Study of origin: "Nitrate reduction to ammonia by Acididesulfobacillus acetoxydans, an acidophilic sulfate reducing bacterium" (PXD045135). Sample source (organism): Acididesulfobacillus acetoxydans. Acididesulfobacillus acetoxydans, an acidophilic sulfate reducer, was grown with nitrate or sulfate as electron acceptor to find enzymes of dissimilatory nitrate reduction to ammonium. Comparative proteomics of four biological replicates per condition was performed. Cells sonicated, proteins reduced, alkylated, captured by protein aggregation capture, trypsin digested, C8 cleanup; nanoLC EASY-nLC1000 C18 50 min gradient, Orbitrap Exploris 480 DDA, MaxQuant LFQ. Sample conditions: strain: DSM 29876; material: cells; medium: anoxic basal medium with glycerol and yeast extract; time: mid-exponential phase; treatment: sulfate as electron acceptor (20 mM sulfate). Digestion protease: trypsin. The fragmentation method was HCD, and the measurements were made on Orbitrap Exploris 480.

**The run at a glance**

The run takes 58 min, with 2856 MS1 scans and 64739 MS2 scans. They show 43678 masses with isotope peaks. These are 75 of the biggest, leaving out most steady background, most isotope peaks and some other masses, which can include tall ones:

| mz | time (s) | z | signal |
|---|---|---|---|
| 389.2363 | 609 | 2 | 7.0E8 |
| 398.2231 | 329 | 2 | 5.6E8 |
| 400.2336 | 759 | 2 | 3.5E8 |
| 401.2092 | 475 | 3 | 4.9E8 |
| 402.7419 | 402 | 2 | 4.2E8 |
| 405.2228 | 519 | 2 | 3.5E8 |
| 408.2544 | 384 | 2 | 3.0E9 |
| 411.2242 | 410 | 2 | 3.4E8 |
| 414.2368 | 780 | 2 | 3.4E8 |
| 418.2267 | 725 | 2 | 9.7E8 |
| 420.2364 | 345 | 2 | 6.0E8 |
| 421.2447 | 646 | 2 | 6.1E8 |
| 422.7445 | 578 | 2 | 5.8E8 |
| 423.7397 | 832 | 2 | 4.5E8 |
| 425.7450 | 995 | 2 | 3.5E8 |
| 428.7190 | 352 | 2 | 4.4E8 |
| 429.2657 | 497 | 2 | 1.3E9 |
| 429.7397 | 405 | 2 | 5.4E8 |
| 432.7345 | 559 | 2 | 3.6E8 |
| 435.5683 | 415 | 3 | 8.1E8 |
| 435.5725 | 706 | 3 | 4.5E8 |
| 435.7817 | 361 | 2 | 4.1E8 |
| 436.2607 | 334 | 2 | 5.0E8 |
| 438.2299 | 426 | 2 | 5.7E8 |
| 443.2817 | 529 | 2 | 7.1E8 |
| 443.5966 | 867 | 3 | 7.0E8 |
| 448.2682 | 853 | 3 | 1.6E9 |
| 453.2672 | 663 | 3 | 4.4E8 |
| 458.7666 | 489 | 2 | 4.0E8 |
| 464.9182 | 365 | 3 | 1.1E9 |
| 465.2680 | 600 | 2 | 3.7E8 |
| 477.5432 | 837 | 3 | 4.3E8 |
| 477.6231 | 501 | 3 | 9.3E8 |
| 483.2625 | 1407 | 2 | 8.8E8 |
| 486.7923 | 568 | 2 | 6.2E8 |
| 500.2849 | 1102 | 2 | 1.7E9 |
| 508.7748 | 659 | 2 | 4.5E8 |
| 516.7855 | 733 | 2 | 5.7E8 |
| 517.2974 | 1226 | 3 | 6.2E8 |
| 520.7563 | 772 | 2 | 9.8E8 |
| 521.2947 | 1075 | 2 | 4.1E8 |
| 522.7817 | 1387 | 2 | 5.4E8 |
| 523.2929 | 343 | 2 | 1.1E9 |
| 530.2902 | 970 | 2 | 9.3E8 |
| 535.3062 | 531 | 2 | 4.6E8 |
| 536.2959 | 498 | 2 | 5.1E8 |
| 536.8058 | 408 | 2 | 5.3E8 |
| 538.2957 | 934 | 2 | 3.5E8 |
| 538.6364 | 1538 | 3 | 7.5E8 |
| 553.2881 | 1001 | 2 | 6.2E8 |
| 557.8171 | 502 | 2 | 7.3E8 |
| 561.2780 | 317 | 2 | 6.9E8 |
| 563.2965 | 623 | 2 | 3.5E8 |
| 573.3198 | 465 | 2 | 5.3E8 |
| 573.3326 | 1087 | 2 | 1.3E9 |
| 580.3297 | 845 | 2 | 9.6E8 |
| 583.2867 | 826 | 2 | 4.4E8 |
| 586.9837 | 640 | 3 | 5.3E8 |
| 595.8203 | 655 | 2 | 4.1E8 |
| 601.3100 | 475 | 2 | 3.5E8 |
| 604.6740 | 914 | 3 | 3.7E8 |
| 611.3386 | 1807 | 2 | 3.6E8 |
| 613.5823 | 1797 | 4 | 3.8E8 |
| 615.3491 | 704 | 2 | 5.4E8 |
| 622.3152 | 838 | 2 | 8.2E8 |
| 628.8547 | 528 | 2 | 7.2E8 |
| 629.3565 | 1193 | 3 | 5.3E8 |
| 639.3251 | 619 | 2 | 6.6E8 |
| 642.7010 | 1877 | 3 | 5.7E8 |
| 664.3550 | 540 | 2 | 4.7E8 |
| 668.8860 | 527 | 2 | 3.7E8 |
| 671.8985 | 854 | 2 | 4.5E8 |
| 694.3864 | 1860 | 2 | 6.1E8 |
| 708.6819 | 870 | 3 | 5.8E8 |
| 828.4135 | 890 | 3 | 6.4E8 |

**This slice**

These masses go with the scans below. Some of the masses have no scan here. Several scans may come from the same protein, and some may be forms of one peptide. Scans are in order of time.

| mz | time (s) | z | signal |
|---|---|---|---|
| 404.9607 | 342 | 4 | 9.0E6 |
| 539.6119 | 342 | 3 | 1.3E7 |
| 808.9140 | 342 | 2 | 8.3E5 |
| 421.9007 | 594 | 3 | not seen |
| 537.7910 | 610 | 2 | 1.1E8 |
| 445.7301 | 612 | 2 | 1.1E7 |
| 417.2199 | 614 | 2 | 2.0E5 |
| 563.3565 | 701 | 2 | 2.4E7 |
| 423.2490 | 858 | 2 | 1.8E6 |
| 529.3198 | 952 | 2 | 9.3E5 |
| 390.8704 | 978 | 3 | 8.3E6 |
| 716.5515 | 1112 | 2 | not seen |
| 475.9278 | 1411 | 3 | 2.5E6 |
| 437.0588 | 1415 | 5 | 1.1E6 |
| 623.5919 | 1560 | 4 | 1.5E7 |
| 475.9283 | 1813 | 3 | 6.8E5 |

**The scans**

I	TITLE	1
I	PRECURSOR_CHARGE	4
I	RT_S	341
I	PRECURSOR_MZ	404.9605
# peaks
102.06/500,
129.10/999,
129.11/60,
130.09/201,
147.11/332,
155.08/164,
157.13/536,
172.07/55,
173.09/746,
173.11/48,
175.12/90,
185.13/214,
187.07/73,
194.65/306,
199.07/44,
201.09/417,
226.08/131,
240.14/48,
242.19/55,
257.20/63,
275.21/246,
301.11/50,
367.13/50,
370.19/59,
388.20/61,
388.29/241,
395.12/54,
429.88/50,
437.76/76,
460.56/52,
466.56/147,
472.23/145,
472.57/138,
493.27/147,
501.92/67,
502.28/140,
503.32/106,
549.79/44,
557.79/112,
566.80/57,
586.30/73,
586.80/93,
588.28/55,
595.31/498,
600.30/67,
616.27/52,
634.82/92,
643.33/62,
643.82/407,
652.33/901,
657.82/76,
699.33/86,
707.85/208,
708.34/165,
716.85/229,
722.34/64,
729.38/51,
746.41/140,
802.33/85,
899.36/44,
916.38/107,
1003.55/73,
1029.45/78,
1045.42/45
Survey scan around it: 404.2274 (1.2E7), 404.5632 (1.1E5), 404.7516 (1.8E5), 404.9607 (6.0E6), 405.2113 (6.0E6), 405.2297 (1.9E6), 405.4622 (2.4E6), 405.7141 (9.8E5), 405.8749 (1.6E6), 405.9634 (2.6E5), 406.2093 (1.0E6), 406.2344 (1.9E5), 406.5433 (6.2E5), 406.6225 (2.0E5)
Matched peaks: 147.11 [y1 +K]; 275.21 [y2 +K]; 388.29 [y3 +I]; 194.65 [y3^2]; 503.32 [y4 +D]; 746.41 [y6 +NE]; 437.76 [y7^2 +K]; 1003.55 [y8 +E]; 502.28 [y8^2]; 566.80 [y9^2 +E]; 595.31 [y10^2 +G]; 652.33 [y11^2 +N]; 716.85 [y12^2 +E]; 501.92 [y13^3 +A]; 185.13 [b2 +LA]; 129.10 [y1-H2O]; 130.09 [y1-NH3]; 257.20 [y2-H2O]; 729.38 [y6-NH3]; 493.27 [y8-H2O^2]; 557.79 [y9-H2O^2]; 586.30 [y10-H2O^2]; 586.80 [y10-NH3^2]; 643.33 [y11-H2O^2]; 643.82 [y11-NH3^2]; 707.85 [y12-H2O^2]; 708.34 [y12-NH3^2]; 157.13 [a2]; 172.07 [NG internal]; 173.09 [AE-CO internal]; 187.07 [GE internal]; 201.09 [AE internal]; 242.19 [IK internal]; 301.11 [ENG internal]; 102.06 [imm(E)]
Sequences that fit:
  LAENGEEKNEDIKK - 0.99

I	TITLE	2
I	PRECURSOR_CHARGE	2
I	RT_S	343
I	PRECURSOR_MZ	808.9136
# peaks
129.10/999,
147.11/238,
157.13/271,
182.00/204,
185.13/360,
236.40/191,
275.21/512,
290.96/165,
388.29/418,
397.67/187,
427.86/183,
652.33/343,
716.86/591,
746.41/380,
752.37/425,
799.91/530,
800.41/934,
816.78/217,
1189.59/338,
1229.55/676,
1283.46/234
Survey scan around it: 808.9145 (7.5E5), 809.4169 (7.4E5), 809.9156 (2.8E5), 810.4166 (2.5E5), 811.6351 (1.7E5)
Same neutral mass as scan 1, at another charge and at about the same time. The peaks in common include scan 1's b2, y1, y2, y3, y6, y11^2 and y12^2.
Matched peaks: 147.11 [y1 +K]; 275.21 [y2 +K]; 388.29 [y3 +I]; 746.41 [y6 +NED]; 652.33 [y11^2]; 716.86 [y12^2 +E]; 752.37 [y13^2 +A]; 185.13 [b2 +LA]; 1229.55 [b11]; 129.10 [y1-H2O]; 157.13 [a2]; 799.91 [prec-H2O^2]; 800.41 [prec-NH3^2]
Sequences that fit:
  LAENGEEKNEDIKK - 0.99

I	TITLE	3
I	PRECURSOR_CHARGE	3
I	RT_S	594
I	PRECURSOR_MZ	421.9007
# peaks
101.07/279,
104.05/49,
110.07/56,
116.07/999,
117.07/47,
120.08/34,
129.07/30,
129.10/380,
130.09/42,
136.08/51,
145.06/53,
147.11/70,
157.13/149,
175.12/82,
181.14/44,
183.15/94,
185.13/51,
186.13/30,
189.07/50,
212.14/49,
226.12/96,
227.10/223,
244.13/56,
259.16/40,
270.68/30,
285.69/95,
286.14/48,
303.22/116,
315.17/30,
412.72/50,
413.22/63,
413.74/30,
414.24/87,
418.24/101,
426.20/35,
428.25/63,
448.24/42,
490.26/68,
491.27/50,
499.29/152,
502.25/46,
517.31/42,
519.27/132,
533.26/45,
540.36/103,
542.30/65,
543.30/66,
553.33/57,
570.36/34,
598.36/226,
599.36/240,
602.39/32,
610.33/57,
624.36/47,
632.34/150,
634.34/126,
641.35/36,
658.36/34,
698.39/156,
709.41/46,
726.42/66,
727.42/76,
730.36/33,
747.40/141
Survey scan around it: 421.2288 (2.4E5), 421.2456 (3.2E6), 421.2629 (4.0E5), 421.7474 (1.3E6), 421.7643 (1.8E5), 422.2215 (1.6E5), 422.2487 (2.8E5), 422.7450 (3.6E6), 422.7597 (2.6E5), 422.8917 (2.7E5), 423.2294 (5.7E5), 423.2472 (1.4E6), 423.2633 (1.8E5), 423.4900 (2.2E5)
Matched peaks: 175.12 [y1 +R]; 303.22 [y2 +K]; 418.24 [y3 +D]; 517.31 [y4 +V]; 259.16 [y4^2]; 632.34 [y5 +D]; 490.26 [y8^2 +YAL]; 448.24 [b3 +QRY]; 519.27 [b4 +A]; 727.42 [y6-H2O]; 502.25 [b4-NH3]; 730.36 [b6-NH3]; 101.07 [a1]; 491.27 [a4]; 136.08 [imm(Y)]
Sequences that fit:
  QRYALDVDKR - 0.99
Likely co-fragmented peptide: ALKDAVQP (2+, m/z 421.24): 116.07 [y1]; 185.13 [b2]; 244.13 [y2]; 428.25 [b4]; 499.29 [b5]; 598.36 [b6]; 726.42 [b7]

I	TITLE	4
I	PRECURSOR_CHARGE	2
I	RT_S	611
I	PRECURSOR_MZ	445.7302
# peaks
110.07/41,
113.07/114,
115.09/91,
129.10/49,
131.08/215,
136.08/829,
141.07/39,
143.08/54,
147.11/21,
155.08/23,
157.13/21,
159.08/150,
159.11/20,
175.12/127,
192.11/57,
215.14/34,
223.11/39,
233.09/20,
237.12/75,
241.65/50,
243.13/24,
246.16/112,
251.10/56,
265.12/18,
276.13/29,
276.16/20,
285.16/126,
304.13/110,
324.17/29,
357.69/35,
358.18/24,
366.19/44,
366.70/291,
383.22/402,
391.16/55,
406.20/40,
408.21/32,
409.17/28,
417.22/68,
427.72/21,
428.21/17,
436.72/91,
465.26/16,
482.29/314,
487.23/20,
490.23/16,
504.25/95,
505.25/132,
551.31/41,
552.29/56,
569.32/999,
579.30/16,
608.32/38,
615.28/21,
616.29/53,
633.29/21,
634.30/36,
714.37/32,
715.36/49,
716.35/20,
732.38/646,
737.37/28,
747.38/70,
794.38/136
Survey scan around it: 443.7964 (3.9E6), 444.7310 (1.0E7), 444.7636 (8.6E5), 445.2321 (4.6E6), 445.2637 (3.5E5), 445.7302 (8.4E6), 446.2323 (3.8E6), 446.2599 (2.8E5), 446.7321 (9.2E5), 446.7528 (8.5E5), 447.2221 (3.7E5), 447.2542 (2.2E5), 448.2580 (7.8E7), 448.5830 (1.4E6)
Matched peaks: 175.12 [y1 +R]; 246.16 [y2 +A]; 383.22 [y3 +H]; 482.29 [y4 +V]; 241.65 [y4^2]; 569.32 [y5 +S]; 285.16 [y5^2]; 732.38 [y6 +Y]; 366.70 [y6^2]; 417.22 [y7^2 +T]; 159.08 [b2 +GT]; 409.17 [b4 +YS]; 366.19 [y3-NH3]; 465.26 [y4-NH3]; 551.31 [y5-H2O]; 552.29 [y5-NH3]; 714.37 [y6-H2O]; 715.36 [y6-NH3]; 357.69 [y6-H2O^2]; 358.18 [y6-NH3^2]; 408.21 [y7-H2O^2]; 141.07 [b2-H2O]; 304.13 [b3-H2O]; 391.16 [b4-H2O]; 490.23 [b5-H2O]; 131.08 [a2]; 436.72 [prec-H2O^2]; 223.11 [YS-CO internal]; 233.09 [YS-H2O internal]; 237.12 [TY-CO internal]; 251.10 [YS internal]; 265.12 [TY internal]; 324.17 [SVH internal]; 487.23 [YSVH internal]; 110.07 [imm(H)]; 136.08 [imm(Y)]
Sequences that fit:
  GTYSVHAR - 0.99

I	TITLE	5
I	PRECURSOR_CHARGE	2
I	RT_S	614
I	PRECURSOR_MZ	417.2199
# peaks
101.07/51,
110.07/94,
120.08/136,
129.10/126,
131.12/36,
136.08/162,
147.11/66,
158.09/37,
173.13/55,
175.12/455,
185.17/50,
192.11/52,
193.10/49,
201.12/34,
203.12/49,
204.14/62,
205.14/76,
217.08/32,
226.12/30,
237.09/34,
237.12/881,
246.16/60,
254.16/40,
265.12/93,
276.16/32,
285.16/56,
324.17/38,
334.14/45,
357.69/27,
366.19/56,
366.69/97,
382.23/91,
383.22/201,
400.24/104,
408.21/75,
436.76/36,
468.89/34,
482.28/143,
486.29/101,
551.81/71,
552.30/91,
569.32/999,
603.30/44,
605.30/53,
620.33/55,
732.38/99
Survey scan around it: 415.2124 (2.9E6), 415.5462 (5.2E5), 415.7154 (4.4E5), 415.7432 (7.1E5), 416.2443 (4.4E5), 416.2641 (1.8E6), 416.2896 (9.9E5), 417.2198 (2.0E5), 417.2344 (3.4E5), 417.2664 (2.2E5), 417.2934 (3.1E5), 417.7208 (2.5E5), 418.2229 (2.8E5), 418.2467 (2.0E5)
Relative to scan 4, the neutral mass is about 57.02 Da lighter. Recurring here: scan 4's y1, y2, y3, y4, y5, y5^2, y6 and y6^2.
Matched peaks: 175.12 [y1 +R]; 246.16 [y2 +A]; 383.22 [y3 +H]; 482.28 [y4 +V]; 569.32 [y5 +S]; 285.16 [y5^2]; 732.38 [y6 +Y]; 366.69 [y6^2]; 265.12 [b2 +TY]; 158.09 [y1-NH3]; 366.19 [y3-NH3]; 276.16 [y5-H2O^2]; 357.69 [y6-H2O^2]; 334.14 [b3-H2O]; 237.12 [a2]; 408.21 [prec-H2O^2]; 324.17 [SVH internal]; 110.07 [imm(H)]; 136.08 [imm(Y)]
Sequences that fit:
  TYSVHAR - 0.99

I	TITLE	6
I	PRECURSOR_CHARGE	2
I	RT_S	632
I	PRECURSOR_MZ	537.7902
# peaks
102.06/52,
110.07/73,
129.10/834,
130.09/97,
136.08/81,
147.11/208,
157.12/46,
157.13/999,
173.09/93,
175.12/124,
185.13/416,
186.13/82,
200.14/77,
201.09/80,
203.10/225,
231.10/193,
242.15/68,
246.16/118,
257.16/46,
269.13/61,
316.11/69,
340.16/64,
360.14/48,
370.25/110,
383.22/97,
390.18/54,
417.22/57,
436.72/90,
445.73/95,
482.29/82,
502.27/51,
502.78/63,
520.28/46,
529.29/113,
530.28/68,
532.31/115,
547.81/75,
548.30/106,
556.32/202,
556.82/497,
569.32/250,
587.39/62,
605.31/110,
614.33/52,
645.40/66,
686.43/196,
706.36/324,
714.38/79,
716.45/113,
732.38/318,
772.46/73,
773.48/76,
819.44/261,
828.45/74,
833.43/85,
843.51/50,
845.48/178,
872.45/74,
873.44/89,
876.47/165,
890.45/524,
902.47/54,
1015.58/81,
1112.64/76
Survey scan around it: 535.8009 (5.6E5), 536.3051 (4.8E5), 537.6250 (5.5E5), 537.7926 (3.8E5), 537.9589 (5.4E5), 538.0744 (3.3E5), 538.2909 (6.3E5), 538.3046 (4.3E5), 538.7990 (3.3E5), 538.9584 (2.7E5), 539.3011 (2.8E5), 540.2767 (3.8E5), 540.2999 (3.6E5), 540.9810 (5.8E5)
Compared with scan 4, the neutral mass is about 184.12 Da heavier. The peaks in common include scan 4's y1, y2, y3, y4, y5, y6 and y7^2.
Matched peaks: 175.12 [y1 +R]; 246.16 [y2 +A]; 383.22 [y3 +H]; 482.29 [y4 +V]; 569.32 [y5 +S]; 732.38 [y6 +Y]; 833.43 [y7 +T]; 417.22 [y7^2]; 890.45 [y8 +G]; 445.73 [y8^2]; 502.27 [y9^2 +L]; 185.13 [b2 +AL]; 242.15 [b3 +G]; 714.38 [y6-H2O]; 872.45 [y8-H2O]; 436.72 [y8-H2O^2]; 157.13 [a2]; 110.07 [imm(H)]; 136.08 [imm(Y)]
Sequences that fit:
  ALGTYSVHAR - 0.99

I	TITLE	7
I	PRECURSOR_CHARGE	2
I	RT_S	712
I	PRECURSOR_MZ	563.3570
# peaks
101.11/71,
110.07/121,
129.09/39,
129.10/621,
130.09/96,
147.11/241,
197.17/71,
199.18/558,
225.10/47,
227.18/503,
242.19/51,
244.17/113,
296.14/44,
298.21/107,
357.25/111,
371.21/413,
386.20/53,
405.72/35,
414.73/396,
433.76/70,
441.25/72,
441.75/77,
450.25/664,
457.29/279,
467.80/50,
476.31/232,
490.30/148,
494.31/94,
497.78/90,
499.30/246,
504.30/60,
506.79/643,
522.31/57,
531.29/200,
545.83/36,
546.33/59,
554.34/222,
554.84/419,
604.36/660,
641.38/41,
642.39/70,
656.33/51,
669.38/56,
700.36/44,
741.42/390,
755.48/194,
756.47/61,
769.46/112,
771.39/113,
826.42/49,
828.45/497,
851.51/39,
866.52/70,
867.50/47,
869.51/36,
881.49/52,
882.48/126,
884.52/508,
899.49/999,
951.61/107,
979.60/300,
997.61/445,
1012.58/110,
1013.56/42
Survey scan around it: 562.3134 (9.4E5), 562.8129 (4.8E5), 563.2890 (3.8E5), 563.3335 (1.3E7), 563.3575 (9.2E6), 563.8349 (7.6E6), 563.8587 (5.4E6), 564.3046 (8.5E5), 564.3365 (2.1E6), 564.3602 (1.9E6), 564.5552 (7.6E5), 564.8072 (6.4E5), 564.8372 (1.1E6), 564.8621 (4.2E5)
Matched peaks: 147.11 [y1 +K]; 357.25 [y3 +PI]; 642.39 [y5 +RE]; 755.48 [y6 +L]; 884.52 [y7 +E]; 997.61 [y8 +L]; 499.30 [y8^2]; 242.19 [b2 +KL]; 769.46 [b6]; 866.52 [b7 +P]; 433.76 [b7^2]; 979.60 [b8 +I]; 490.30 [b8^2]; 129.10 [y1-H2O]; 130.09 [y1-NH3]; 867.50 [y7-NH3]; 101.11 [a1]; 951.61 [a8]; 554.84 [prec-NH3^2]
Sequences that fit:
  KLELREPIK - 0.99

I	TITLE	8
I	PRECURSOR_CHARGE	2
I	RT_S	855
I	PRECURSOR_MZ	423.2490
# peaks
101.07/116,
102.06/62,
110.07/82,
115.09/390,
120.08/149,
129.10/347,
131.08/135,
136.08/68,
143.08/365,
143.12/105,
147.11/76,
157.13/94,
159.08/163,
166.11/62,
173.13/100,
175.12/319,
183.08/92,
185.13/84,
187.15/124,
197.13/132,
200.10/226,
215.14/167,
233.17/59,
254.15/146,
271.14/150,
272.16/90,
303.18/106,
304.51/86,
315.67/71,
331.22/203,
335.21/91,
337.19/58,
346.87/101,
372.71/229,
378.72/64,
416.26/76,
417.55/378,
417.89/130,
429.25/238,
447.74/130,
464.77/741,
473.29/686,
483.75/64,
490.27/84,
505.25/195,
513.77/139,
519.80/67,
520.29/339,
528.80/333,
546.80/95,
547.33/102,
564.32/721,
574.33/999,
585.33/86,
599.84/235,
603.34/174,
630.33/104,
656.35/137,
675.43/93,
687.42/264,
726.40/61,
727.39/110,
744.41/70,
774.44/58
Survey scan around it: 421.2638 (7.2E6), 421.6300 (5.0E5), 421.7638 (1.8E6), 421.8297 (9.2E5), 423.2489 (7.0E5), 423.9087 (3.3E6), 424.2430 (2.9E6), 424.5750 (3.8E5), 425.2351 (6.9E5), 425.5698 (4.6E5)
Matched peaks: 175.12 [y1 +R]; 303.18 [y3 +AG]; 416.26 [y4 +L]; 473.29 [y5 +G]; 574.33 [y6 +T]; 687.42 [y7 +L]; 774.44 [y8 +S]; 159.08 [b2 +AS]; 272.16 [b3 +L]; 335.21 [y7-H2O^2]; 378.72 [y8-H2O^2]; 254.15 [b3-H2O]; 131.08 [a2]
Sequences that fit:
  ASLTGLAGR - 0.99

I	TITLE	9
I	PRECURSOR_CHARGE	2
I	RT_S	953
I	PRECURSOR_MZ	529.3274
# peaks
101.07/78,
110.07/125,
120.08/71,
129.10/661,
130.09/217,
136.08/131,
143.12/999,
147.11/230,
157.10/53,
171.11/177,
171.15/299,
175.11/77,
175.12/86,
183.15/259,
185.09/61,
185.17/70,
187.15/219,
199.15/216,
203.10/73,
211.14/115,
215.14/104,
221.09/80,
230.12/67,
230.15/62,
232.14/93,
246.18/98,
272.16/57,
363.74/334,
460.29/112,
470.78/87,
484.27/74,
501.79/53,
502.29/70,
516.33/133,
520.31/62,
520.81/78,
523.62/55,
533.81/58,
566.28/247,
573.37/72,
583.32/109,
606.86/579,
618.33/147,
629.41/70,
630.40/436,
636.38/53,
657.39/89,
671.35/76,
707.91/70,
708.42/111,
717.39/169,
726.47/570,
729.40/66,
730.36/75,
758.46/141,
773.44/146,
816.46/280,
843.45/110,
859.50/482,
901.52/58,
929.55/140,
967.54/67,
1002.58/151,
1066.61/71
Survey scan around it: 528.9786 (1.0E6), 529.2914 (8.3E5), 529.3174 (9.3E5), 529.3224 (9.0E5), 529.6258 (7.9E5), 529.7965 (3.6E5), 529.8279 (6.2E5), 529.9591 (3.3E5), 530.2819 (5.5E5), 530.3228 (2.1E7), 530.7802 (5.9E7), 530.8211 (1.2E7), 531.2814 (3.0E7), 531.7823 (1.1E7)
Matched peaks: no assignments
Sequences that fit: none found

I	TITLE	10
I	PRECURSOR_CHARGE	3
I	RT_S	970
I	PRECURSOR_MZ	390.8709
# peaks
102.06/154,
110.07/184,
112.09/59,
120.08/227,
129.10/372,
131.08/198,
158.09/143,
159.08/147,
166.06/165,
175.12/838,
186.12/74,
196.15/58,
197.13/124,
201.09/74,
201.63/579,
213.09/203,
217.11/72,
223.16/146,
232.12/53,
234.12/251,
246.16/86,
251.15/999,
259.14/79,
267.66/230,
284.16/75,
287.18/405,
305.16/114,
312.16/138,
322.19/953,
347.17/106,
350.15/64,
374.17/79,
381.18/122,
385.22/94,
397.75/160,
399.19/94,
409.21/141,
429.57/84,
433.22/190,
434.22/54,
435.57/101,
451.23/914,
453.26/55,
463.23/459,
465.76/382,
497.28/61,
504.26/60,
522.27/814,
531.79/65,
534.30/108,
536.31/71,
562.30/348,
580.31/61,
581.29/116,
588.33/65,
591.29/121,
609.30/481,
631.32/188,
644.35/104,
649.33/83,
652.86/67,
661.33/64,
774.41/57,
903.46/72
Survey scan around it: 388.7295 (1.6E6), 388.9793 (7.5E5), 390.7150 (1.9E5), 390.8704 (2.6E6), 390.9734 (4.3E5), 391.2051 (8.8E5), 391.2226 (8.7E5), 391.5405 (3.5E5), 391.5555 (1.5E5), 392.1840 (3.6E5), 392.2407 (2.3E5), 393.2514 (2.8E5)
Matched peaks: 175.12 [y1 +R]; 322.19 [y2 +F]; 451.23 [y3 +E]; 522.27 [y4 +A]; 609.30 [y5 +S]; 251.15 [b2 +LH]; 463.23 [b4 +PD]; 232.12 [b4^2]; 562.30 [b5 +V]; 649.33 [b6 +S]; 158.09 [y1-NH3]; 305.16 [y2-NH3]; 433.22 [y3-H2O]; 217.11 [y3-H2O^2]; 504.26 [y4-H2O]; 591.29 [y5-H2O]; 631.32 [b6-H2O]; 223.16 [a2]; 534.30 [a5]; 131.08 [SA-CO internal]; 159.08 [SA internal]; 201.09 [AE internal]; 213.09 [PD internal]; 312.16 [PDV internal]; 350.15 [HPD internal]; 399.19 [PDVS internal]; 102.06 [imm(E)]; 110.07 [imm(H)]; 112.09 [imm(R-NH3)]; 120.08 [imm(F)]
Sequences that fit:
  LHPDVSAEFR - 0.99

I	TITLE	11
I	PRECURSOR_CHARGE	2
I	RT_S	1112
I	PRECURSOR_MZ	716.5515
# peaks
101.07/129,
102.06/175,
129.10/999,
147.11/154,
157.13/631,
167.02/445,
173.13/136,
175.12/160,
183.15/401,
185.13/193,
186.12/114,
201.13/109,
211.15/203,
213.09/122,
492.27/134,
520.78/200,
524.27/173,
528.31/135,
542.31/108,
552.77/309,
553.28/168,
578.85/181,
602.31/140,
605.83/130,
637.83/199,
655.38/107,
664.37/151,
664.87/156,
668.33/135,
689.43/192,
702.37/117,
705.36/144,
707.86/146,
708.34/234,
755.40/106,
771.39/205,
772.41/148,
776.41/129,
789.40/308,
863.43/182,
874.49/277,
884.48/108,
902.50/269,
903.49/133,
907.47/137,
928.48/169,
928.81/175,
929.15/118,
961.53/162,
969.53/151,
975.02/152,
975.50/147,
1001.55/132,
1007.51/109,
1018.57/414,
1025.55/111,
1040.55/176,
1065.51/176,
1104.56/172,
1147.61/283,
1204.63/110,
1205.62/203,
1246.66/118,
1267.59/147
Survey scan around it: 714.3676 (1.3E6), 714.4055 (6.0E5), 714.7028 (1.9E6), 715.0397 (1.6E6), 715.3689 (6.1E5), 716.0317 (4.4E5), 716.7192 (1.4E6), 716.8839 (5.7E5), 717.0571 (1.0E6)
Matched peaks: no assignments
Sequences that fit: not identified

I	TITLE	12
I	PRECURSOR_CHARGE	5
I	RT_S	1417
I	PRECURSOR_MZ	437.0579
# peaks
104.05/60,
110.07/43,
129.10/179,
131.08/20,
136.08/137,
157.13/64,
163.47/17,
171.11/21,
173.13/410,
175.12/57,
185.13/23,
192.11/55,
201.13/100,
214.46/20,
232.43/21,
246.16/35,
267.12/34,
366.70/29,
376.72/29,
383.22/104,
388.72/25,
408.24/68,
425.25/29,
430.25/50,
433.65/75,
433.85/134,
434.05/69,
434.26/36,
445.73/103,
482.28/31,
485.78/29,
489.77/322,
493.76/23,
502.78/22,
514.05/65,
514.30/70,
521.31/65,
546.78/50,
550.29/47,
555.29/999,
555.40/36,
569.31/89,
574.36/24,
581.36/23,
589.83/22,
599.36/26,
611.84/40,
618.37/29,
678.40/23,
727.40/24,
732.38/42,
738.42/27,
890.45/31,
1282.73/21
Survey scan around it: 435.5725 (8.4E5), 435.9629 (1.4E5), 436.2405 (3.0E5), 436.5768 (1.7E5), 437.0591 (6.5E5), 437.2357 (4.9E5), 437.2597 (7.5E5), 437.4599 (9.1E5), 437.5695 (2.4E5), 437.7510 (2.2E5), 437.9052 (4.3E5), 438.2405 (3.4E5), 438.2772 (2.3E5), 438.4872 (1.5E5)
Relative to scan 6, the neutral mass is about 1106.69 Da heavier. Recurring here: that scan's y1, y2, y3, y4, y5, y6, y8 and y8^2.
Matched peaks: 175.12 [y1 +R]; 246.16 [y2 +A]; 383.22 [y3 +H]; 192.11 [y3^2]; 482.28 [y4 +V]; 569.31 [y5 +S]; 732.38 [y6 +Y]; 366.70 [y6^2]; 890.45 [y8 +GT]; 445.73 [y8^2]; 493.76 [y9-NH3^2]; 376.72 [b6-NH3^2]; 425.25 [b7-NH3^2]; 581.36 [b10-NH3^2]; 433.65 [prec-NH3^5]; 110.07 [imm(H)]; 136.08 [imm(Y)]; 433.85 [prec-NH3^5 iso1]; 434.05 [prec-NH3^5 iso2]; 434.26 [prec-NH3^5 iso3]
Sequences that fit:
  KLELREPIKALGTYSVHAR - 0.90

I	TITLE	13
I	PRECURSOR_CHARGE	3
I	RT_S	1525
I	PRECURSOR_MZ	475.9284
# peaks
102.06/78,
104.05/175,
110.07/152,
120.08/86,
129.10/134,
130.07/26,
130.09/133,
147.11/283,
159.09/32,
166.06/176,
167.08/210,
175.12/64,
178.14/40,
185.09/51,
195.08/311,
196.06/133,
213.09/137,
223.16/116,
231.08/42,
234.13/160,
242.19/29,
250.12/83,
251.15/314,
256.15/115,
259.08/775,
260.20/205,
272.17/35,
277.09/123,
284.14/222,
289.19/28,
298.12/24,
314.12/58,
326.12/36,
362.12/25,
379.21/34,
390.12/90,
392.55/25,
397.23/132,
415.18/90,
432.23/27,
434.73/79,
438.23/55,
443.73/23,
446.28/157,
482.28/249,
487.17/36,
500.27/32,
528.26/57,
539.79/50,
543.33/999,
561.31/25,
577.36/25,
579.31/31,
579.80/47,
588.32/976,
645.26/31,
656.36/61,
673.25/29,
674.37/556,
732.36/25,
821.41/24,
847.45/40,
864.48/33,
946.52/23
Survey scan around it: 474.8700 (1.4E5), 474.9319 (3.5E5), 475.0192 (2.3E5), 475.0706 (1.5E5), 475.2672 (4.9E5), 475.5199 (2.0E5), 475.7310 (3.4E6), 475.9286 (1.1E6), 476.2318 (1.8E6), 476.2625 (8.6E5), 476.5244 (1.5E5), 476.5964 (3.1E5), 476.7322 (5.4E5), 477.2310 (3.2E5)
Against scan 10, this peptide measures about 255.17 Da heavier. Recurring here: that scan's b2 and y1. Shifted by that mass: that scan's y2 to 577.36 (y4 here).
Matched peaks: 175.12 [y1 +R]; 577.36 [y4 +FRV]; 289.19 [y4^2]; 482.28 [y8^2]; 539.79 [y9^2 +D]; 588.32 [y10^2 +P]; 392.55 [y10^3]; 438.23 [y11^3 +H]; 251.15 [b2 +LH]; 847.45 [y7-NH3]; 946.52 [y8-NH3]; 579.31 [y10-H2O^2]; 579.80 [y10-NH3^2]; 223.16 [a2]; 102.06 [imm(E)]; 110.07 [imm(H)]; 120.08 [imm(F)]
Sequences that fit:
  LHPDVSAEFRVR - 0.99
Likely co-fragmented peptide: EM[+15.9949]MPWLK (2+, m/z 475.73): 147.11 [y1]; 260.20 [y2]; 277.09 [b2]; 446.28 [y3]; 543.33 [y4]; 674.37 [y5]; 821.41 [y6]

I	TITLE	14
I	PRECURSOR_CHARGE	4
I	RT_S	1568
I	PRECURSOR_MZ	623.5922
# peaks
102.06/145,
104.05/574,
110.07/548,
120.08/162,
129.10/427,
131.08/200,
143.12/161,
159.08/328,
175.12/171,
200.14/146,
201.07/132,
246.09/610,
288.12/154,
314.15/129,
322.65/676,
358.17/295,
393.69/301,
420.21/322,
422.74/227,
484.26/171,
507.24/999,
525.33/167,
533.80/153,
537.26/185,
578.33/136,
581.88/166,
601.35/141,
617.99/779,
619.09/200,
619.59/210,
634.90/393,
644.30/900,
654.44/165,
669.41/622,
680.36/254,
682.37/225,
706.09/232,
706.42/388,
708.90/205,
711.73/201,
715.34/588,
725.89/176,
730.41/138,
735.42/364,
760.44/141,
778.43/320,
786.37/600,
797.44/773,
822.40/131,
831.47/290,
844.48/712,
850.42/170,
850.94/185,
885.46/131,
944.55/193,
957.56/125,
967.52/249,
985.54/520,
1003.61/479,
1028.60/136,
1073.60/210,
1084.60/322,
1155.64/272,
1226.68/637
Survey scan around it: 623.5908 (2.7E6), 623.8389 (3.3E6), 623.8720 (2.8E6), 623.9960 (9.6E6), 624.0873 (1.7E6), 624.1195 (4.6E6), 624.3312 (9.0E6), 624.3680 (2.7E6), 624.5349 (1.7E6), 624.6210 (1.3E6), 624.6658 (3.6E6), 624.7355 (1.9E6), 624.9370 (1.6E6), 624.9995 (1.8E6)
Matched peaks: 175.12 [y1 +R]; 760.44 [y6]; 831.47 [y7 +A]; 944.55 [y8 +I]; 1073.60 [y9 +E]; 601.35 [y10^2 +K]; 708.90 [y12^2 +TN]; 711.73 [y19^3]; 735.42 [y20^3 +A]; 778.43 [y21^3 +E]; 797.44 [y22^3 +G]; 159.08 [b2 +TG]; 288.12 [b3 +E]; 131.08 [a2]; 619.09 [prec-H2O^4]; 102.06 [imm(E)]; 120.08 [imm(F)]
Sequences that fit:
  TGEAGRLFGSVTNKEIADTLKQR - 0.99
Likely co-fragmented peptide: GLLERIDTSVAAHSGMGR (3+, m/z 624.00): 420.21 [y4]; 507.24 [y5]; 644.30 [y6]; 715.34 [y7]; 786.37 [y8]; 985.54 [b9]; 1084.60 [b10]; 1155.64 [b11]; 1226.68 [b12]

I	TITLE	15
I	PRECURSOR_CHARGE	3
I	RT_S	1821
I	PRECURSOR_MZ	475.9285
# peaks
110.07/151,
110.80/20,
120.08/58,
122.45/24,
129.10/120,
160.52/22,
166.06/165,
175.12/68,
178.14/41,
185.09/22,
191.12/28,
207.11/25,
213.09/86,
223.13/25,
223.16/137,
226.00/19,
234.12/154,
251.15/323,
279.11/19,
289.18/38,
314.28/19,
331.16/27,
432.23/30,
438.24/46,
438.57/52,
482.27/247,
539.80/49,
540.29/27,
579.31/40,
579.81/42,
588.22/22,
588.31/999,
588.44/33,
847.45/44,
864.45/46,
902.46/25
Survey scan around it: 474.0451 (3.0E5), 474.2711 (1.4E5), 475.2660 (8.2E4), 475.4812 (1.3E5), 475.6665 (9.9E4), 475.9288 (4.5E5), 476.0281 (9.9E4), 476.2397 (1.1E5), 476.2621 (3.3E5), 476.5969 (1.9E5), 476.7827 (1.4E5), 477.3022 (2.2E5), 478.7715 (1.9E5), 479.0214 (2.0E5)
Same precursor as scan 13, but 5 min later. Shared peaks include scan 13's b2, y1, y4^2, y8^2, y9^2, y10^2 and y11^3.
Matched peaks: 175.12 [y1 +R]; 289.18 [y4^2 +FRV]; 864.45 [y7 +SAE]; 482.27 [y8^2 +V]; 539.80 [y9^2 +D]; 588.31 [y10^2 +P]; 438.24 [y11^3 +H]; 251.15 [b2 +LH]; 847.45 [y7-NH3]; 579.31 [y10-H2O^2]; 579.81 [y10-NH3^2]; 223.16 [a2]; 185.09 [PD-CO internal]; 213.09 [PD internal]; 110.07 [imm(H)]; 120.08 [imm(F)]; 438.57 [y11^3 iso1]
Sequences that fit:
  LHPDVSAEFRVR - 0.99

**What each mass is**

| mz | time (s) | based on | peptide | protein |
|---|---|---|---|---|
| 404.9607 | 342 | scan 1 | LAENGEEKNEDIKK | Endonuclease, Uma2 (Restriction endonuclease fold) (A0A8S0Y1I0) |
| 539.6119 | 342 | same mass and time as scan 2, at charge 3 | LAENGEEKNEDIKK | Endonuclease, Uma2 (Restriction endonuclease fold) (A0A8S0Y1I0) |
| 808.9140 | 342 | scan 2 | LAENGEEKNEDIKK | Endonuclease, Uma2 (Restriction endonuclease fold) (A0A8S0Y1I0) |
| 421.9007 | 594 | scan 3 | QRYALDVDKR | rplI |
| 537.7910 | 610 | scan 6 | ALGTYSVHAR | rplI |
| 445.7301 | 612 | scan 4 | GTYSVHAR | rplI |
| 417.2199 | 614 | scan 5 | TYSVHAR | rplI |
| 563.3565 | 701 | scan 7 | KLELREPIK | rplI |
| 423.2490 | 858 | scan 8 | ASLTGLAGR | Geranylgeranyl pyrophosphate synthase (A0A8S0X5K9) |
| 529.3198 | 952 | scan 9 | unknown | - |
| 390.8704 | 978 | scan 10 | LHPDVSAEFR | rplI |
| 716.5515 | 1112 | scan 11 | unknown | - |
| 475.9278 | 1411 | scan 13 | LHPDVSAEFRVR | rplI |
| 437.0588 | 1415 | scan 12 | KLELREPIKALGTYSVHAR | rplI |
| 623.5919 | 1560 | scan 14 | TGEAGRLFGSVTNKEIADTLKQR | rplI |
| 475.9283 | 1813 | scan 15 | LHPDVSAEFRVR | rplI |

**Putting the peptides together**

- Scans 3, 4, 5, 6, 7, 10, 12, 13, 14 and 15: 9 peptides of Large ribosomal subunit protein bL9 (rplI, A0A8S0Y1P9). These scans cover residues 83-144 of its 148 residues.